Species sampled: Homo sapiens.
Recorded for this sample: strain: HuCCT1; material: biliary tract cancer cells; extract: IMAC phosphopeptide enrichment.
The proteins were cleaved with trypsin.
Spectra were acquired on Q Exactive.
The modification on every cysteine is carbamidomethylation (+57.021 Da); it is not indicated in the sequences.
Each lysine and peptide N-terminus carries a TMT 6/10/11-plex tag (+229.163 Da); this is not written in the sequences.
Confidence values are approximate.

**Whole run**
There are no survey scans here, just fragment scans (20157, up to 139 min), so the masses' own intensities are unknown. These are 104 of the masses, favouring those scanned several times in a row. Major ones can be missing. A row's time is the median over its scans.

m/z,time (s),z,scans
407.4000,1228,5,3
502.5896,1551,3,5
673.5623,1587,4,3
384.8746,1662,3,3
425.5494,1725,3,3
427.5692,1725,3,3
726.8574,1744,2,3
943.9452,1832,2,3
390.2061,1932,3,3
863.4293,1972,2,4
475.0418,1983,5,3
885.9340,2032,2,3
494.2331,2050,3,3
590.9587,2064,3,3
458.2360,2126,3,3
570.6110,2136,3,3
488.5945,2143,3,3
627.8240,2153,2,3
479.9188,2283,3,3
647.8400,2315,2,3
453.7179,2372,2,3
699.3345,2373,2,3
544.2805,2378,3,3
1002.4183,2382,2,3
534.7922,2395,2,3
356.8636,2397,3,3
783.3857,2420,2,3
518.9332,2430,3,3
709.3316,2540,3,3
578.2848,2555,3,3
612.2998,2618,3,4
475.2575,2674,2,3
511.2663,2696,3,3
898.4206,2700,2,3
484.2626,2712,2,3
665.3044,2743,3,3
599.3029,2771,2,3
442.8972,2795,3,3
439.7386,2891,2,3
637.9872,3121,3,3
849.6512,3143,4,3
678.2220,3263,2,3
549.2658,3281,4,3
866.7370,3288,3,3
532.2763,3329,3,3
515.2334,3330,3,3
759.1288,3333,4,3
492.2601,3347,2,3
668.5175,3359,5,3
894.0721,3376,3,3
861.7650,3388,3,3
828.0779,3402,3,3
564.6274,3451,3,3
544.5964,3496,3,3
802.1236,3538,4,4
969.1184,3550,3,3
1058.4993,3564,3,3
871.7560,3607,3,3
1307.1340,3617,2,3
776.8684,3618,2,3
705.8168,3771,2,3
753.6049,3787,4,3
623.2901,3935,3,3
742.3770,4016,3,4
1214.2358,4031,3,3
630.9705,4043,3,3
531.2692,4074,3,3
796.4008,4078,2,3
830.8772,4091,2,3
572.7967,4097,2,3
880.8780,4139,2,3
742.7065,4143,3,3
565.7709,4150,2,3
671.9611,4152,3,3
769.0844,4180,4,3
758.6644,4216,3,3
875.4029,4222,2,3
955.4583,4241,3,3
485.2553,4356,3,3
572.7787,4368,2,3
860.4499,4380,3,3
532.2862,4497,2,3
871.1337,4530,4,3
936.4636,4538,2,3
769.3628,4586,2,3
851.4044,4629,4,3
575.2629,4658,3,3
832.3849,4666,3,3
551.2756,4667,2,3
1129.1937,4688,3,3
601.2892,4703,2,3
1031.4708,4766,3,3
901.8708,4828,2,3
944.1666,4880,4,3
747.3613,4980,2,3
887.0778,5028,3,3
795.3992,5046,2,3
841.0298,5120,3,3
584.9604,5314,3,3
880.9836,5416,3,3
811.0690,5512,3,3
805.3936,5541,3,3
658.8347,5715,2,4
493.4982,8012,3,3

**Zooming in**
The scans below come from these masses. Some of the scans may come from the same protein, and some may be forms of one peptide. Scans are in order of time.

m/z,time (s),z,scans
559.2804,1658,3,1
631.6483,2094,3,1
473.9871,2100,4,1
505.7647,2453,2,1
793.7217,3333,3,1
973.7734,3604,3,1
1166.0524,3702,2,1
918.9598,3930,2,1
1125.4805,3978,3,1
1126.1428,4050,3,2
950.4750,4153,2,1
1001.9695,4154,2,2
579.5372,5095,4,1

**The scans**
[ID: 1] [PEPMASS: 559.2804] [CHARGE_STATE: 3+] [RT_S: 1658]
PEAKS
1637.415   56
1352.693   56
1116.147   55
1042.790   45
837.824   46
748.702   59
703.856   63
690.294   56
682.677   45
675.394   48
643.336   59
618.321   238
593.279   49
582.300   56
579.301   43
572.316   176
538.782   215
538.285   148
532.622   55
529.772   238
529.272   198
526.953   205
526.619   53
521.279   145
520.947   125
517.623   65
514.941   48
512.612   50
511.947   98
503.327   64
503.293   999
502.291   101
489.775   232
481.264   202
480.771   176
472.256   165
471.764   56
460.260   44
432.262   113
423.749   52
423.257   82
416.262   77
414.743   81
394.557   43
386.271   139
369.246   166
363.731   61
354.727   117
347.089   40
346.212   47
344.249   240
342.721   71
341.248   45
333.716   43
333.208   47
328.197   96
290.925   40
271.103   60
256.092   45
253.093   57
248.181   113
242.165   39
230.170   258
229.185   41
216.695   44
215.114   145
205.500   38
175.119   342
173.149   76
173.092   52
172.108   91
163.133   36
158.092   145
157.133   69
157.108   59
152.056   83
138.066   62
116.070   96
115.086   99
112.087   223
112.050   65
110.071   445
Candidate peptides:
#1 RPSRHDNS[Phospho]AIGR as its M+1 isotope	65%
#2 RPS[Phospho]RHDNSAIGR as its M+1 isotope	30%
#3 RPSRHDN[Deamidated]S[Phospho]AIGR	5%
Ion assignments (top candidate): imm H = 110.07, imm R-NH3 = 112.09, y1-H2O = 157.11, y1-NH3 = 158.09, y1 = 175.12, y2-NH3 = 215.11, whole tag = 230.17, b2²⁺ = 242.17, y3-NH3 = 328.20, b4-H2O²⁺ = 354.73, b4²⁺ = 363.73, b1 = 386.27, y4 = 416.26, b5-H2O²⁺ = 423.26, b5-NH3²⁺ = 423.75, b5²⁺ = 432.26, b6-H2O²⁺ = 480.77, b6-NH3²⁺ = 481.26, b6²⁺ = 489.78, b7-NH3²⁺ = 538.29, b7-NH3²⁺ M+1 = 538.78, int(PSRHD) = 593.28

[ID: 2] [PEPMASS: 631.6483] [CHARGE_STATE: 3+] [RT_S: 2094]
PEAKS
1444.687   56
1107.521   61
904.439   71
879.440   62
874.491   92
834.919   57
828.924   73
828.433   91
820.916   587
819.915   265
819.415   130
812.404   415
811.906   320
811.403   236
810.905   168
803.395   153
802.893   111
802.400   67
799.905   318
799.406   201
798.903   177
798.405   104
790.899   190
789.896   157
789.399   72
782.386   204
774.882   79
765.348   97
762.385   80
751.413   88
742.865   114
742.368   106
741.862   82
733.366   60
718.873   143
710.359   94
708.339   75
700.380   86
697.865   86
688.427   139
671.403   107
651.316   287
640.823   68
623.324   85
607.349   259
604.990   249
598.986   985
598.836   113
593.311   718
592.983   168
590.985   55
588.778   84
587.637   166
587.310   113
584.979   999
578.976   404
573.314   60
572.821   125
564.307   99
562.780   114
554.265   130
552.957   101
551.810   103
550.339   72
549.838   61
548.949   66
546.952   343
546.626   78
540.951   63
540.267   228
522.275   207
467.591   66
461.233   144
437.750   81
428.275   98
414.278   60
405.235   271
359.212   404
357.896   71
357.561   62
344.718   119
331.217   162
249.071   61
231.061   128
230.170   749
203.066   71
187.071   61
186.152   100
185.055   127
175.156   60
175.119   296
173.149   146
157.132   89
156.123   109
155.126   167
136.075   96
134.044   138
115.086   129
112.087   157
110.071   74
Candidate peptides:
#1 EYEGGRGES[Phospho]SKR	55%
#2 EYEGGRGESS[Phospho]KR	45%
Ion assignments (top candidate): imm R-NH3 = 112.09, imm Y = 136.08, y1 = 175.12, whole tag = 230.17, a1 = 331.22, y4-H3PO4²⁺ = 344.72, b1 = 359.21, y6-H3PO4²⁺ = 437.75, b6²⁺ = 461.23, b2 = 522.28, b8²⁺ = 554.27, y9-H3PO4²⁺ = 572.82, b9-H3PO4²⁺ = 588.78, precursor-H3PO4³⁺ = 598.99, a3 = 623.32, b3 = 651.32, y4-H3PO4 = 688.43, b4 = 708.34, y11-H3PO4²⁺ = 718.87, y6-H3PO4 = 874.49, b6-NH3 = 904.44, b8 = 1107.52

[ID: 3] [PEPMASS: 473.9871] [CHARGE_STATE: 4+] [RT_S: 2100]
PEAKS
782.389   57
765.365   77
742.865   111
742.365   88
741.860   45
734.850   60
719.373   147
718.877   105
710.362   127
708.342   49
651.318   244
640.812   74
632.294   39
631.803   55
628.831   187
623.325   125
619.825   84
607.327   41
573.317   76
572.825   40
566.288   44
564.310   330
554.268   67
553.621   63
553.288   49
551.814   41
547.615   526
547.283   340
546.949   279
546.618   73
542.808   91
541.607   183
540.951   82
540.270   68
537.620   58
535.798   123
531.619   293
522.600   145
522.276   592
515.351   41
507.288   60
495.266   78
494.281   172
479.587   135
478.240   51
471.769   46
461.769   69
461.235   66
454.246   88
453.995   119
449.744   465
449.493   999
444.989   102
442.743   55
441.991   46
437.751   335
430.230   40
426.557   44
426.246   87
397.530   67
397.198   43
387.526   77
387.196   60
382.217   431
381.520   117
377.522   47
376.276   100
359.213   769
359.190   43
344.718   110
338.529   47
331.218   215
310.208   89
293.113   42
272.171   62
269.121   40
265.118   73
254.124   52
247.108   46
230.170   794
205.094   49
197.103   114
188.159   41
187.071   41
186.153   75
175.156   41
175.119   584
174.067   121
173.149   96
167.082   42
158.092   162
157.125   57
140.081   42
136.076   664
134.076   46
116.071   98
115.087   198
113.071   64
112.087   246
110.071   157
Candidate peptides:
#1 EYEGGRGES[Phospho]SKR	85%
#2 EYEGGRGESS[Phospho]KR	15%
Ion assignments (top candidate): imm R-NH3 = 112.09, imm Y = 136.08, y1-NH3 = 158.09, y1 = 175.12, whole tag = 230.17, y3²⁺ = 310.21, a1 = 331.22, y4-H3PO4²⁺ = 344.72, b1 = 359.21, y6-H3PO4²⁺ = 437.75, precursor-H3PO4⁴⁺ = 449.49, precursor-H3PO4⁴⁺ M+1 = 449.74, b6²⁺ = 461.24, a2 = 494.28, y2-NH3 = 515.35, b2 = 522.28, b8²⁺ = 554.27, y9-H3PO4²⁺ = 572.83, a3 = 623.33, b10-H3PO4²⁺ = 632.29, b3 = 651.32, b4 = 708.34, y11-H3PO4²⁺ = 718.88, y11-H3PO4²⁺ M+1 = 719.37, b5 = 765.37

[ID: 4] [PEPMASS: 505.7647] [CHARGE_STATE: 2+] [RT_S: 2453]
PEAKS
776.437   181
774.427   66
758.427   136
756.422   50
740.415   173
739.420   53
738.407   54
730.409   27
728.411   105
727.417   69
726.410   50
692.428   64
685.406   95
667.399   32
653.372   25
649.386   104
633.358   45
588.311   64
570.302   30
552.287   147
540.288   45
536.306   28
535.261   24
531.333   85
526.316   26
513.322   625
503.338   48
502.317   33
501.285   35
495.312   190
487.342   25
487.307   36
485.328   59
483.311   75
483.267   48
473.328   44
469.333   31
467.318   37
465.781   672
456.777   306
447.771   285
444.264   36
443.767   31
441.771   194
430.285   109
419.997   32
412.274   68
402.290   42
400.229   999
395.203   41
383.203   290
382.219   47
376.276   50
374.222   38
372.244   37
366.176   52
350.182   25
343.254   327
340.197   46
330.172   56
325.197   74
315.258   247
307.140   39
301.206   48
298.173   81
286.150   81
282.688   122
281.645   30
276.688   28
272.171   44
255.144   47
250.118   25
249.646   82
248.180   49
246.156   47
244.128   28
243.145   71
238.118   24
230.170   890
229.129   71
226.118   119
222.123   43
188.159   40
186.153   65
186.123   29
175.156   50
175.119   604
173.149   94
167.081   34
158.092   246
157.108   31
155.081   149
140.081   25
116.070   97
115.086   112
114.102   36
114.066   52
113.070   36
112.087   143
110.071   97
Candidate peptides:
#1 LST[Phospho]PGAR	98%
Ion assignments: imm R-NH3 = 112.09, y1-H2O = 157.11, y1-NH3 = 158.09, y1 = 175.12, int(PGA) = 226.12, y2-NH3 = 229.13, whole tag = 230.17, y2 = 246.16, y3-NH3 = 286.15, a1 = 315.26, b1 = 343.25, y4-H2O = 382.22, y4-NH3 = 383.20, y4 = 400.23, a2 = 402.29, b2-H2O = 412.27, b2 = 430.29, precursor-H3PO4²⁺ = 456.78, y5-H3PO4 = 483.27, b3-H3PO4 = 513.32, y6-H3PO4 = 570.30, b5-H3PO4 = 667.40

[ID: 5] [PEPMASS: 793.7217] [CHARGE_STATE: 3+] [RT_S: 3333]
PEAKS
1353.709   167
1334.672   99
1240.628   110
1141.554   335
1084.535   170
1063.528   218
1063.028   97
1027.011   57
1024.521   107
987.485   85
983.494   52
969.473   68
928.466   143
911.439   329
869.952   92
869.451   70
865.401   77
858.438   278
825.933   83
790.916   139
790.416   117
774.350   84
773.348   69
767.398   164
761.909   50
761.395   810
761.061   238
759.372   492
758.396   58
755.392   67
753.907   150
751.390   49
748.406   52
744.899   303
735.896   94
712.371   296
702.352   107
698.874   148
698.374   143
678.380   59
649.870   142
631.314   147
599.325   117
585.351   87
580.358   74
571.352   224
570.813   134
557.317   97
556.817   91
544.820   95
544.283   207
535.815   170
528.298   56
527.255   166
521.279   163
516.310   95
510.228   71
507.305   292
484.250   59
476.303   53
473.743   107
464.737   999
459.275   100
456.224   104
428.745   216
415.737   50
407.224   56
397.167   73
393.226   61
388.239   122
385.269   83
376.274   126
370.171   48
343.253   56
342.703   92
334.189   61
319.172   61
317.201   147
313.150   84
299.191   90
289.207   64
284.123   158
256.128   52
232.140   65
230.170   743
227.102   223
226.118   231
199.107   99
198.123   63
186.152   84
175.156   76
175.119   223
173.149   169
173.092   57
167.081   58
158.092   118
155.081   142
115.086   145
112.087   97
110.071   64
Candidate peptides:
#1 SAAS[Phospho]REDLVGPEVGASPQSGR	98%
Ion assignments: imm R-NH3 = 112.09, int(GP) = 155.08, y1-NH3 = 158.09, y1 = 175.12, int(PQ-CO) = 198.12, int(PE-CO) = 199.11, int(PQ) = 226.12, int(PE) = 227.10, whole tag = 230.17, y2 = 232.14, int(ASP) = 256.13, int(GPE) = 284.12, a1 = 289.21, int(SPQ) = 313.15, b1 = 317.20, y3 = 319.17, b5-H3PO4²⁺ = 342.70, int(PQSG) = 370.17, b2 = 388.24, b6-H3PO4²⁺ = 407.22, b3 = 459.28, b7-H3PO4²⁺ = 464.74, b8-H3PO4²⁺ = 521.28, y5-NH3 = 527.26, b4-H3PO4 = 528.30, y5 = 544.28, b9-H3PO4²⁺ = 570.81, b10-H3PO4²⁺ = 599.33, y6 = 631.31, y7 = 702.35, b12-H3PO4²⁺ = 712.37, y8 = 759.37, precursor-H3PO4³⁺ = 761.06, b13-H3PO4²⁺ = 761.91, b14-H3PO4²⁺ = 790.42, b14-H3PO4²⁺ M+1 = 790.92, b15-H3PO4²⁺ = 825.93, y9 = 858.44, b16-H3PO4²⁺ = 869.45, b16-H3PO4²⁺ M+1 = 869.95, b7-H3PO4 = 928.47, y10-H2O = 969.47, y10 = 987.49, y11 = 1084.54, y12 = 1141.55, y13 = 1240.63, y14 = 1353.71

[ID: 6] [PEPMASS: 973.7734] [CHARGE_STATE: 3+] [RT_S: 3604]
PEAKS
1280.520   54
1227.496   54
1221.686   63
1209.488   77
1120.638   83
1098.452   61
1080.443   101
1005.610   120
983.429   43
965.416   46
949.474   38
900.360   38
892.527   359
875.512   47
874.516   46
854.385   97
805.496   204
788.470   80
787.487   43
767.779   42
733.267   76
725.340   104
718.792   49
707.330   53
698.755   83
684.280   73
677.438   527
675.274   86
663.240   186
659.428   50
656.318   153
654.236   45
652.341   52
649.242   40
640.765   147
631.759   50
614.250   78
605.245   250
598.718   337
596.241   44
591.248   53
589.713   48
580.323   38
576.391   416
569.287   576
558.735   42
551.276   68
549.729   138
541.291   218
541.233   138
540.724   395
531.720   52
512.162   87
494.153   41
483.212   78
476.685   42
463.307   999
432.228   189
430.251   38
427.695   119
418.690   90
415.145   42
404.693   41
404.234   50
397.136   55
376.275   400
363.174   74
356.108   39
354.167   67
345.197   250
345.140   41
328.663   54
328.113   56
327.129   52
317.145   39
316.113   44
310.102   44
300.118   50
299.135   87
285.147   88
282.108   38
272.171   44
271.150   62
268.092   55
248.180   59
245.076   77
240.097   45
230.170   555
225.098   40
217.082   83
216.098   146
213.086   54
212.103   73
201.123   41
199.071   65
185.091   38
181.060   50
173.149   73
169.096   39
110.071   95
Candidate peptides:
#1 DSHSS[Phospho]EEDEASSQTDLSQTISK	98%
Ion assignments: imm H = 110.07, int(TD-H2O) = 199.07, int(LS) = 201.12, int(SQ) = 216.10, int(TD) = 217.08, int(SH) = 225.10, whole tag = 230.17, int(ED) = 245.08, b3²⁺ = 285.15, int(SQT-H2O) = 299.14, int(DEA) = 316.11, int(SQT) = 317.15, int(QTD-H2O) = 327.13, b4²⁺ = 328.66, int(QTD) = 345.14, b1 = 345.20, b5-H3PO4²⁺ = 363.17, y1 = 376.28, a2 = 404.23, b6-H3PO4²⁺ = 427.70, b2 = 432.23, y2 = 463.31, b6²⁺ = 476.69, a3 = 541.29, b8-H3PO4²⁺ = 549.73, b3-H2O = 551.28, b3 = 569.29, y3 = 576.39, b8-H2O²⁺ = 589.71, b8²⁺ = 598.72, b9-H3PO4²⁺ = 614.25, b9-H2O²⁺ = 654.24, b4 = 656.32, y4-H2O = 659.43, b9²⁺ = 663.24, y4 = 677.44, b10²⁺ = 698.76, b5-H3PO4 = 725.34, b11-H2O²⁺ = 733.27, y5-H2O = 787.49, y5-NH3 = 788.47, y5 = 805.50, b6-H3PO4 = 854.39, y6-H2O = 874.52, y6-H2O M+1 = 875.51, y6 = 892.53, b16-H3PO4²⁺ = 965.42, b7-H3PO4 = 983.43, y7 = 1005.61, b8-H3PO4 = 1098.45, y8 = 1120.64, y9 = 1221.69, b9-H3PO4 = 1227.50

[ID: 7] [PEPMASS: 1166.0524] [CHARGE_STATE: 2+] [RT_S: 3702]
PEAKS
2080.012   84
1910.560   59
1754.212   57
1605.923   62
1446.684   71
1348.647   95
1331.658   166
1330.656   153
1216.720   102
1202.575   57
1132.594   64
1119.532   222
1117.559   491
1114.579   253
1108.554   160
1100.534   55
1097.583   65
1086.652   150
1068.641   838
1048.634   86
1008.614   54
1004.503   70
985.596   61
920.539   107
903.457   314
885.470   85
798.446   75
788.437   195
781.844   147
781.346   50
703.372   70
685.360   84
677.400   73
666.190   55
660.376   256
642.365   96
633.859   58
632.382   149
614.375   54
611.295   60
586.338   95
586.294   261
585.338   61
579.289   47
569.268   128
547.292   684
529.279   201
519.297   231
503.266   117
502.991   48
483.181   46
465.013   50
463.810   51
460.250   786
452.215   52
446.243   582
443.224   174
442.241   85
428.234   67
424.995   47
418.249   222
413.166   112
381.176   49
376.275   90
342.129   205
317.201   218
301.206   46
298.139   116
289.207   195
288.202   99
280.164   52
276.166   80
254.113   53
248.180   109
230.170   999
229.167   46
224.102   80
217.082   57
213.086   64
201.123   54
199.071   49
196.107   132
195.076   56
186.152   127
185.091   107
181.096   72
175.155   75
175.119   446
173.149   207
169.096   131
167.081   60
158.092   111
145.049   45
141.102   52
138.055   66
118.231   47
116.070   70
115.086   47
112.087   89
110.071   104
Candidate peptides:
#1 SETIQDTDTQSLVGS[Phospho]PSTR	99%
Ion assignments: imm R-NH3 = 112.09, y1-NH3 = 158.09, int(PS-H2O) = 167.08, y1 = 175.12, int(PS) = 185.09, int(DT-H2O) = 199.07, int(SL) = 201.12, int(DT) = 217.08, whole tag = 230.17, y2 = 276.17, a1 = 289.21, b1 = 317.20, a2 = 418.25, b2-H2O = 428.23, y4-H2O = 442.24, y4-NH3 = 443.22, b2 = 446.24, y4 = 460.25, a3 = 519.30, b3-H2O = 529.28, b3 = 547.29, y6-H3PO4 = 586.29, a4 = 632.38, b4-H2O = 642.37, b4 = 660.38, y7-H3PO4 = 685.36, b5 = 788.44, y8-H3PO4 = 798.45, y9-H3PO4 = 885.47, b6 = 903.46, b7 = 1004.50, y11-H3PO4 = 1114.58, b8 = 1119.53, b9-H2O = 1202.58, b10 = 1348.65

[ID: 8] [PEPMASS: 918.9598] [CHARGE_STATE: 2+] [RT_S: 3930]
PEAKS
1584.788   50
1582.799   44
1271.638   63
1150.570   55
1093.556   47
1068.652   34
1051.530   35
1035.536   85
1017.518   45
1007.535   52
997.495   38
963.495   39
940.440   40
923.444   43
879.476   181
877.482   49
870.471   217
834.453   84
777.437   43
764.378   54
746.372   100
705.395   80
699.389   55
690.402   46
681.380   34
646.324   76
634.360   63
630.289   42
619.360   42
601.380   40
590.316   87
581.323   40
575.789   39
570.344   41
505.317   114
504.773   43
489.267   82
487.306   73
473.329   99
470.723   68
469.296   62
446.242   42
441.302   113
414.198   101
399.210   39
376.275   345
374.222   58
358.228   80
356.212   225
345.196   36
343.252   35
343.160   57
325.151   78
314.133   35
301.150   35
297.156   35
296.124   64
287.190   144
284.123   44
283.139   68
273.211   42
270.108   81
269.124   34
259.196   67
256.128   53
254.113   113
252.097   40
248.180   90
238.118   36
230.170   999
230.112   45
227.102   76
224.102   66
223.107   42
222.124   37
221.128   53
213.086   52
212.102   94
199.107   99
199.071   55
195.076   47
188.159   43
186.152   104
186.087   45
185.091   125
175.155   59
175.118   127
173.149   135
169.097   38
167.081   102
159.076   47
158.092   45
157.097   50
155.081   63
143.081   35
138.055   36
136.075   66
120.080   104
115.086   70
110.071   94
Candidate peptides:
#1 GSIT[Phospho]EYTAAEEK	85%
#2 GS[Phospho]ITEYTAAEEK	15%
Ion assignments (top candidate): imm Y = 136.08, whole tag = 230.17, a1 = 259.20, b1 = 287.19, b2-H2O = 356.21, b2 = 374.22, y1 = 376.28, b3-H2O = 469.30, b3 = 487.31, y2 = 505.32, b4-H3PO4 = 570.34, y3 = 634.36, b5-H3PO4 = 699.39, y4 = 705.40, y6 = 877.48, b7-H3PO4 = 963.50

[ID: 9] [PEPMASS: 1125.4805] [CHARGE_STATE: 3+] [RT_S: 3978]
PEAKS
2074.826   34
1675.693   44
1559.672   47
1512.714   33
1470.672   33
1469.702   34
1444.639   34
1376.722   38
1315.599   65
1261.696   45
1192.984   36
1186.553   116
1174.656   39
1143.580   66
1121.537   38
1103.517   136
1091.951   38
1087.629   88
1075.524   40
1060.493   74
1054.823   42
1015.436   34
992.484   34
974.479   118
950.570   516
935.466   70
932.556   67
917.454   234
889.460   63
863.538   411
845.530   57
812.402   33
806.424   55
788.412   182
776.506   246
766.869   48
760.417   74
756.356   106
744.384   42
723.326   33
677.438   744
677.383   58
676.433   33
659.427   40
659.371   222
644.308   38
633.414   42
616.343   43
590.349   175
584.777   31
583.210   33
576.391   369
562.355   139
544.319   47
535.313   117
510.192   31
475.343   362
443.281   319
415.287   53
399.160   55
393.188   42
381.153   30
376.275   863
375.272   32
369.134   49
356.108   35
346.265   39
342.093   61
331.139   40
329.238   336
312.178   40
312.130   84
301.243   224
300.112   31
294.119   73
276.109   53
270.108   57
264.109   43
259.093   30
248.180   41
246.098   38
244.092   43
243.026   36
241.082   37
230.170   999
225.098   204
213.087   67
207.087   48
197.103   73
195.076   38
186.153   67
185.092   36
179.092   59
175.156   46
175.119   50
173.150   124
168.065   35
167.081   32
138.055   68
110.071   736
Candidate peptides:
#1 VNFS[Phospho]EEGET[Phospho]EEDDQDSSHSSVTTVK	95%
Ion assignments: imm H = 110.07, int(SH-CO) = 197.10, int(SH-H2O) = 207.09, int(SH) = 225.10, whole tag = 230.17, int(EE-H2O) = 241.08, int(DQ) = 244.09, int(EE) = 259.09, int(SSH-H2O) = 294.12, a1 = 301.24, int(SSH) = 312.13, b1 = 329.24, y1 = 376.28, int(SSHS) = 399.16, a2 = 415.29, b2 = 443.28, y2 = 475.34, y8-H2O²⁺ = 535.31, y8²⁺ = 544.32, a3 = 562.36, y3 = 576.39, b3 = 590.35, b4-H3PO4 = 659.37, y4-H2O = 659.43, y4 = 677.44, y12-NH3²⁺ = 744.38, y5 = 776.51, b5-H3PO4 = 788.41, y6-H2O = 845.53, y6 = 863.54, b6-H3PO4 = 917.45, y7-H2O = 932.56, y7 = 950.57, b7-H3PO4 = 974.48, b6 = 1015.44, y8 = 1087.63, b8-H3PO4 = 1103.52, y9 = 1174.66, y10 = 1261.70, y11 = 1376.72

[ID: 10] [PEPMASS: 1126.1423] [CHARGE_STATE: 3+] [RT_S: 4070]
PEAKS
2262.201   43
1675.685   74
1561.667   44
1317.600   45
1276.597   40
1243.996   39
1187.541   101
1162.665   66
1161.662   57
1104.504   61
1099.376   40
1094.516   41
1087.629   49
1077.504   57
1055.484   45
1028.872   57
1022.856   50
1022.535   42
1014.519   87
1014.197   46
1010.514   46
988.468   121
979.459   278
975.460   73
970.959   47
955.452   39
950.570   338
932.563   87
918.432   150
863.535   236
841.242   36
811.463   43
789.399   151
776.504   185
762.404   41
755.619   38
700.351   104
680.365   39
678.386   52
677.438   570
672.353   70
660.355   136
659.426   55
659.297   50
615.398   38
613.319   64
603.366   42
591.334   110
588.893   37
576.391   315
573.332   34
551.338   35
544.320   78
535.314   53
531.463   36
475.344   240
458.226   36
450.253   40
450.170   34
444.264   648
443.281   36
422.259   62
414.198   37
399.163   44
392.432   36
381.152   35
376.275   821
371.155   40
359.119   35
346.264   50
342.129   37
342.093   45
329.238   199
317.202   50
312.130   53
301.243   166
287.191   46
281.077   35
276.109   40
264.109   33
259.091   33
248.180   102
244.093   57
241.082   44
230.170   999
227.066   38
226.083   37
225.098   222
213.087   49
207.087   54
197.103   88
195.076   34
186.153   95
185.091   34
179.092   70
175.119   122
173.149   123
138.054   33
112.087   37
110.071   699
Candidate peptides:
#1 VN[Deamidated]FS[Phospho]EEGETEEDDQDS[Phospho]SHSSVTTVK as its M+1 isotope	90%
Ion assignments: imm H = 110.07, int(SH-CO) = 197.10, int(SH-H2O) = 207.09, int(SH) = 225.10, whole tag = 230.17, int(EE-H2O) = 241.08, int(DQ) = 244.09, int(EE) = 259.09, a1 = 301.24, int(SHS) = 312.13, b1 = 329.24, int(DDQ) = 359.12, y1 = 376.28, int(SHSS) = 399.16, b2 = 444.26, y2 = 475.34, y8-H2O²⁺ = 535.31, y8²⁺ = 544.32, y3 = 576.39, b3 = 591.33, y4-H2O = 659.43, b4-H3PO4 = 660.36, y4 = 677.44, y5 = 776.50, b5-H3PO4 = 789.40, y6 = 863.54, b6-H3PO4 = 918.43, y7-H2O = 932.56, y7 = 950.57, b7-H3PO4 = 975.46, y8 = 1087.63, b8-H3PO4 = 1104.50

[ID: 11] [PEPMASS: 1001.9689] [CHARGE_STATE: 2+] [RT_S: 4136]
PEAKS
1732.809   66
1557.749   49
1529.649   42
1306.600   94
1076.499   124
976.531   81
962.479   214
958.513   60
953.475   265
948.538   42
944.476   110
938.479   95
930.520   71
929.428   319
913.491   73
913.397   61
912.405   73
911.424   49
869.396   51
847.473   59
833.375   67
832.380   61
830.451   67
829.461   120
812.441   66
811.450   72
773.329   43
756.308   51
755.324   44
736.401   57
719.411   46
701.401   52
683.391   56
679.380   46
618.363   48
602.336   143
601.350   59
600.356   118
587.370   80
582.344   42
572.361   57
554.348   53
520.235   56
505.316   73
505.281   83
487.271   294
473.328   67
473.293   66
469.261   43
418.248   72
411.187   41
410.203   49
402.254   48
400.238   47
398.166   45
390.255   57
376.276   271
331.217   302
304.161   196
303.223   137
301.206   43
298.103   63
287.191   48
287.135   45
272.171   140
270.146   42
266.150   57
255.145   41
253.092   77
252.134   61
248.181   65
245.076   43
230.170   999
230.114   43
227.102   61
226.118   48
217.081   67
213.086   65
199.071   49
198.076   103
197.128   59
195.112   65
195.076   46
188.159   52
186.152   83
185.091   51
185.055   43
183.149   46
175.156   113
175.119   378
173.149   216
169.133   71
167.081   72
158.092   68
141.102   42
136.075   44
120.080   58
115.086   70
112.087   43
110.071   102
Candidate peptides:
#1 TSSLT[Phospho]QFPPSQSEER	98%
Ion assignments: imm R-NH3 = 112.09, imm F = 120.08, y1-NH3 = 158.09, y1 = 175.12, whole tag = 230.17, y2-NH3 = 287.14, a1 = 303.22, y2 = 304.16, b1 = 331.22, a2 = 390.26, b2-H2O = 400.24, int(PPSQ) = 410.20, b2 = 418.25, b3-H2O = 487.27, b3 = 505.28, y4 = 520.24, b4-H2O = 600.36, b4 = 618.36, b5-H3PO4 = 701.40, b6-H3PO4 = 829.46, y7 = 832.38, y8-H2O = 911.42, y8-NH3 = 912.41, y8 = 929.43, b7-H3PO4 = 976.53, y9 = 1076.50

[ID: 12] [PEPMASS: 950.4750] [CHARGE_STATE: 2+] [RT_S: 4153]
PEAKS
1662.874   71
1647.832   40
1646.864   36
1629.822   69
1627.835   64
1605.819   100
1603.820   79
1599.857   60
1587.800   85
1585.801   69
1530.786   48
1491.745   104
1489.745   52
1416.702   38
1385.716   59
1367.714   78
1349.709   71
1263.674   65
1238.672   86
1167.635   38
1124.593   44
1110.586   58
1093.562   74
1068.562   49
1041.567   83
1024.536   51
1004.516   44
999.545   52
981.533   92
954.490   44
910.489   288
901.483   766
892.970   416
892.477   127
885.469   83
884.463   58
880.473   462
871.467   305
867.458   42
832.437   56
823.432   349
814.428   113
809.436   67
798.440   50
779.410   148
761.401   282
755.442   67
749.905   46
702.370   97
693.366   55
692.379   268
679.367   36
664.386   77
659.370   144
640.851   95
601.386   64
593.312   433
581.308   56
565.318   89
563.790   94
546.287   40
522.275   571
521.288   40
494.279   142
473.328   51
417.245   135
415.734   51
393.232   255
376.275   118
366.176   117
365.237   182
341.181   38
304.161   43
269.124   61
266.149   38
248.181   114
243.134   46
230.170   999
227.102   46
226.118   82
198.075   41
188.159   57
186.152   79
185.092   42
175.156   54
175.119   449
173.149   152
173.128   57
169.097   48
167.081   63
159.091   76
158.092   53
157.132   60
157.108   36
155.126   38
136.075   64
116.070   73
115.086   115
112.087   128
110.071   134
Candidate peptides:
#1 YEAVS[Phospho]PERLELER	99%
Ion assignments: imm R-NH3 = 112.09, imm Y = 136.08, y1-H2O = 157.11, y1-NH3 = 158.09, y1 = 175.12, whole tag = 230.17, y2 = 304.16, a1 = 365.24, b1 = 393.23, y3 = 417.25, a2 = 494.28, y8²⁺ = 521.29, b2 = 522.28, y4 = 546.29, a3 = 565.32, b3 = 593.31, y11-H3PO4²⁺ = 640.85, y5 = 659.37, a4 = 664.39, b4 = 692.38, b10-H3PO4²⁺ = 693.37, b11-H3PO4²⁺ = 749.91, b5-H3PO4 = 761.40, y6-NH3 = 798.44, b12-H3PO4²⁺ = 814.43, precursor-H3PO4²⁺ = 901.48, y8-NH3 = 1024.54, y8 = 1041.57, y9-H3PO4 = 1110.59, b10-H3PO4 = 1385.72, b12-H3PO4 = 1627.84

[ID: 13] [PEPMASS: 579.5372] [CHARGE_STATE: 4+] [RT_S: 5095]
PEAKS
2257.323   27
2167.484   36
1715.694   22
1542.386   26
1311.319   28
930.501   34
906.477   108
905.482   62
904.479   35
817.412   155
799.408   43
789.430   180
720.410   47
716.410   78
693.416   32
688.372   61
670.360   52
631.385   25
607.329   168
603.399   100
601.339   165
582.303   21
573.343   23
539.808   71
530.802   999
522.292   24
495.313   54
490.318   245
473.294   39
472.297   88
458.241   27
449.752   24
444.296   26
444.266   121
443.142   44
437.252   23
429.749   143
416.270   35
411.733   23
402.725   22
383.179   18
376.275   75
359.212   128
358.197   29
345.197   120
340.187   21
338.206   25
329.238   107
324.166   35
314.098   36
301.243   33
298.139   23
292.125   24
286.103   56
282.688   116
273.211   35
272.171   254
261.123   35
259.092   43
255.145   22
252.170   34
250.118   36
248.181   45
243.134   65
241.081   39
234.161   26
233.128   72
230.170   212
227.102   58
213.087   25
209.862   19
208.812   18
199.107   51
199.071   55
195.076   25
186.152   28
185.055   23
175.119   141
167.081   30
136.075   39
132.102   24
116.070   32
Candidate peptides:
#1 EIESEIDS[Phospho]EEELINK	99%
Ion assignments: whole tag = 230.17, b1 = 359.21, y1 = 376.28, a2 = 444.30, b2 = 472.30, y2-NH3 = 473.29, y2 = 490.32, a3 = 573.34, b3 = 601.34, y3 = 603.40, b4-H2O = 670.36, b4 = 688.37, b5-H2O = 799.41, b5 = 817.41, b6 = 930.50

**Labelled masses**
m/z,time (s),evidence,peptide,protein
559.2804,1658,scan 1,RPSRHDNS[Phospho]AIGR as its M+1 isotope (modification uncertain),ARHGEF12
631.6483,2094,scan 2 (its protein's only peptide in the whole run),EYEGGRGES[Phospho]SKR (site uncertain),SSRP1 (rests on one peptide)
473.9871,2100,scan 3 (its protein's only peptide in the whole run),EYEGGRGES[Phospho]SKR (site uncertain),SSRP1 (rests on one peptide)
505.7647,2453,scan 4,LST[Phospho]PGAR,MCM6
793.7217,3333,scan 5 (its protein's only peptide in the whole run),SAAS[Phospho]REDLVGPEVGASPQSGR,RALGPS2 (rests on one peptide)
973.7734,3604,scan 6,DSHSS[Phospho]EEDEASSQTDLSQTISK,TOR1AIP1
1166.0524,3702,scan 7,SETIQDTDTQSLVGS[Phospho]PSTR,ARHGEF12
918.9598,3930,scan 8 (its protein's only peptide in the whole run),GSIT[Phospho]EYTAAEEK (site uncertain),BNIP2 (rests on one peptide)
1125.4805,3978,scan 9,VNFS[Phospho]EEGET[Phospho]EEDDQDSSHSSVTTVK,TOR1AIP1
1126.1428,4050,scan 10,VN[Deamidated]FS[Phospho]EEGETEEDDQDS[Phospho]SHSSVTTVK as its M+1 isotope,TOR1AIP1
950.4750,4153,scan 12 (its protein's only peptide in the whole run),YEAVS[Phospho]PERLELER,MAML1 (rests on one peptide)
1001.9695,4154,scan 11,TSSLT[Phospho]QFPPSQSEER,RANBP3
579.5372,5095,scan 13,EIESEIDS[Phospho]EEELINK,MCM6

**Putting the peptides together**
- Scans 1 and 7: 2 peptides of Rho guanine nucleotide exchange factor 12 (ARHGEF12, Q9NZN5). These scans cover residues 327-345 and 606-617 of its 1544 residues.
- Scans 4 and 13: 2 peptides of DNA replication licensing factor MCM6 (MCM6, Q14566). These scans cover residues 257-263 and 755-769 of its 821 residues.
- Scans 6, 9 and 10: 2 peptides of Torsin-1A-interacting protein 1 (TOR1AIP1, Q5JTV8). These scans cover residues 153-174 and 212-236 of its 583 residues.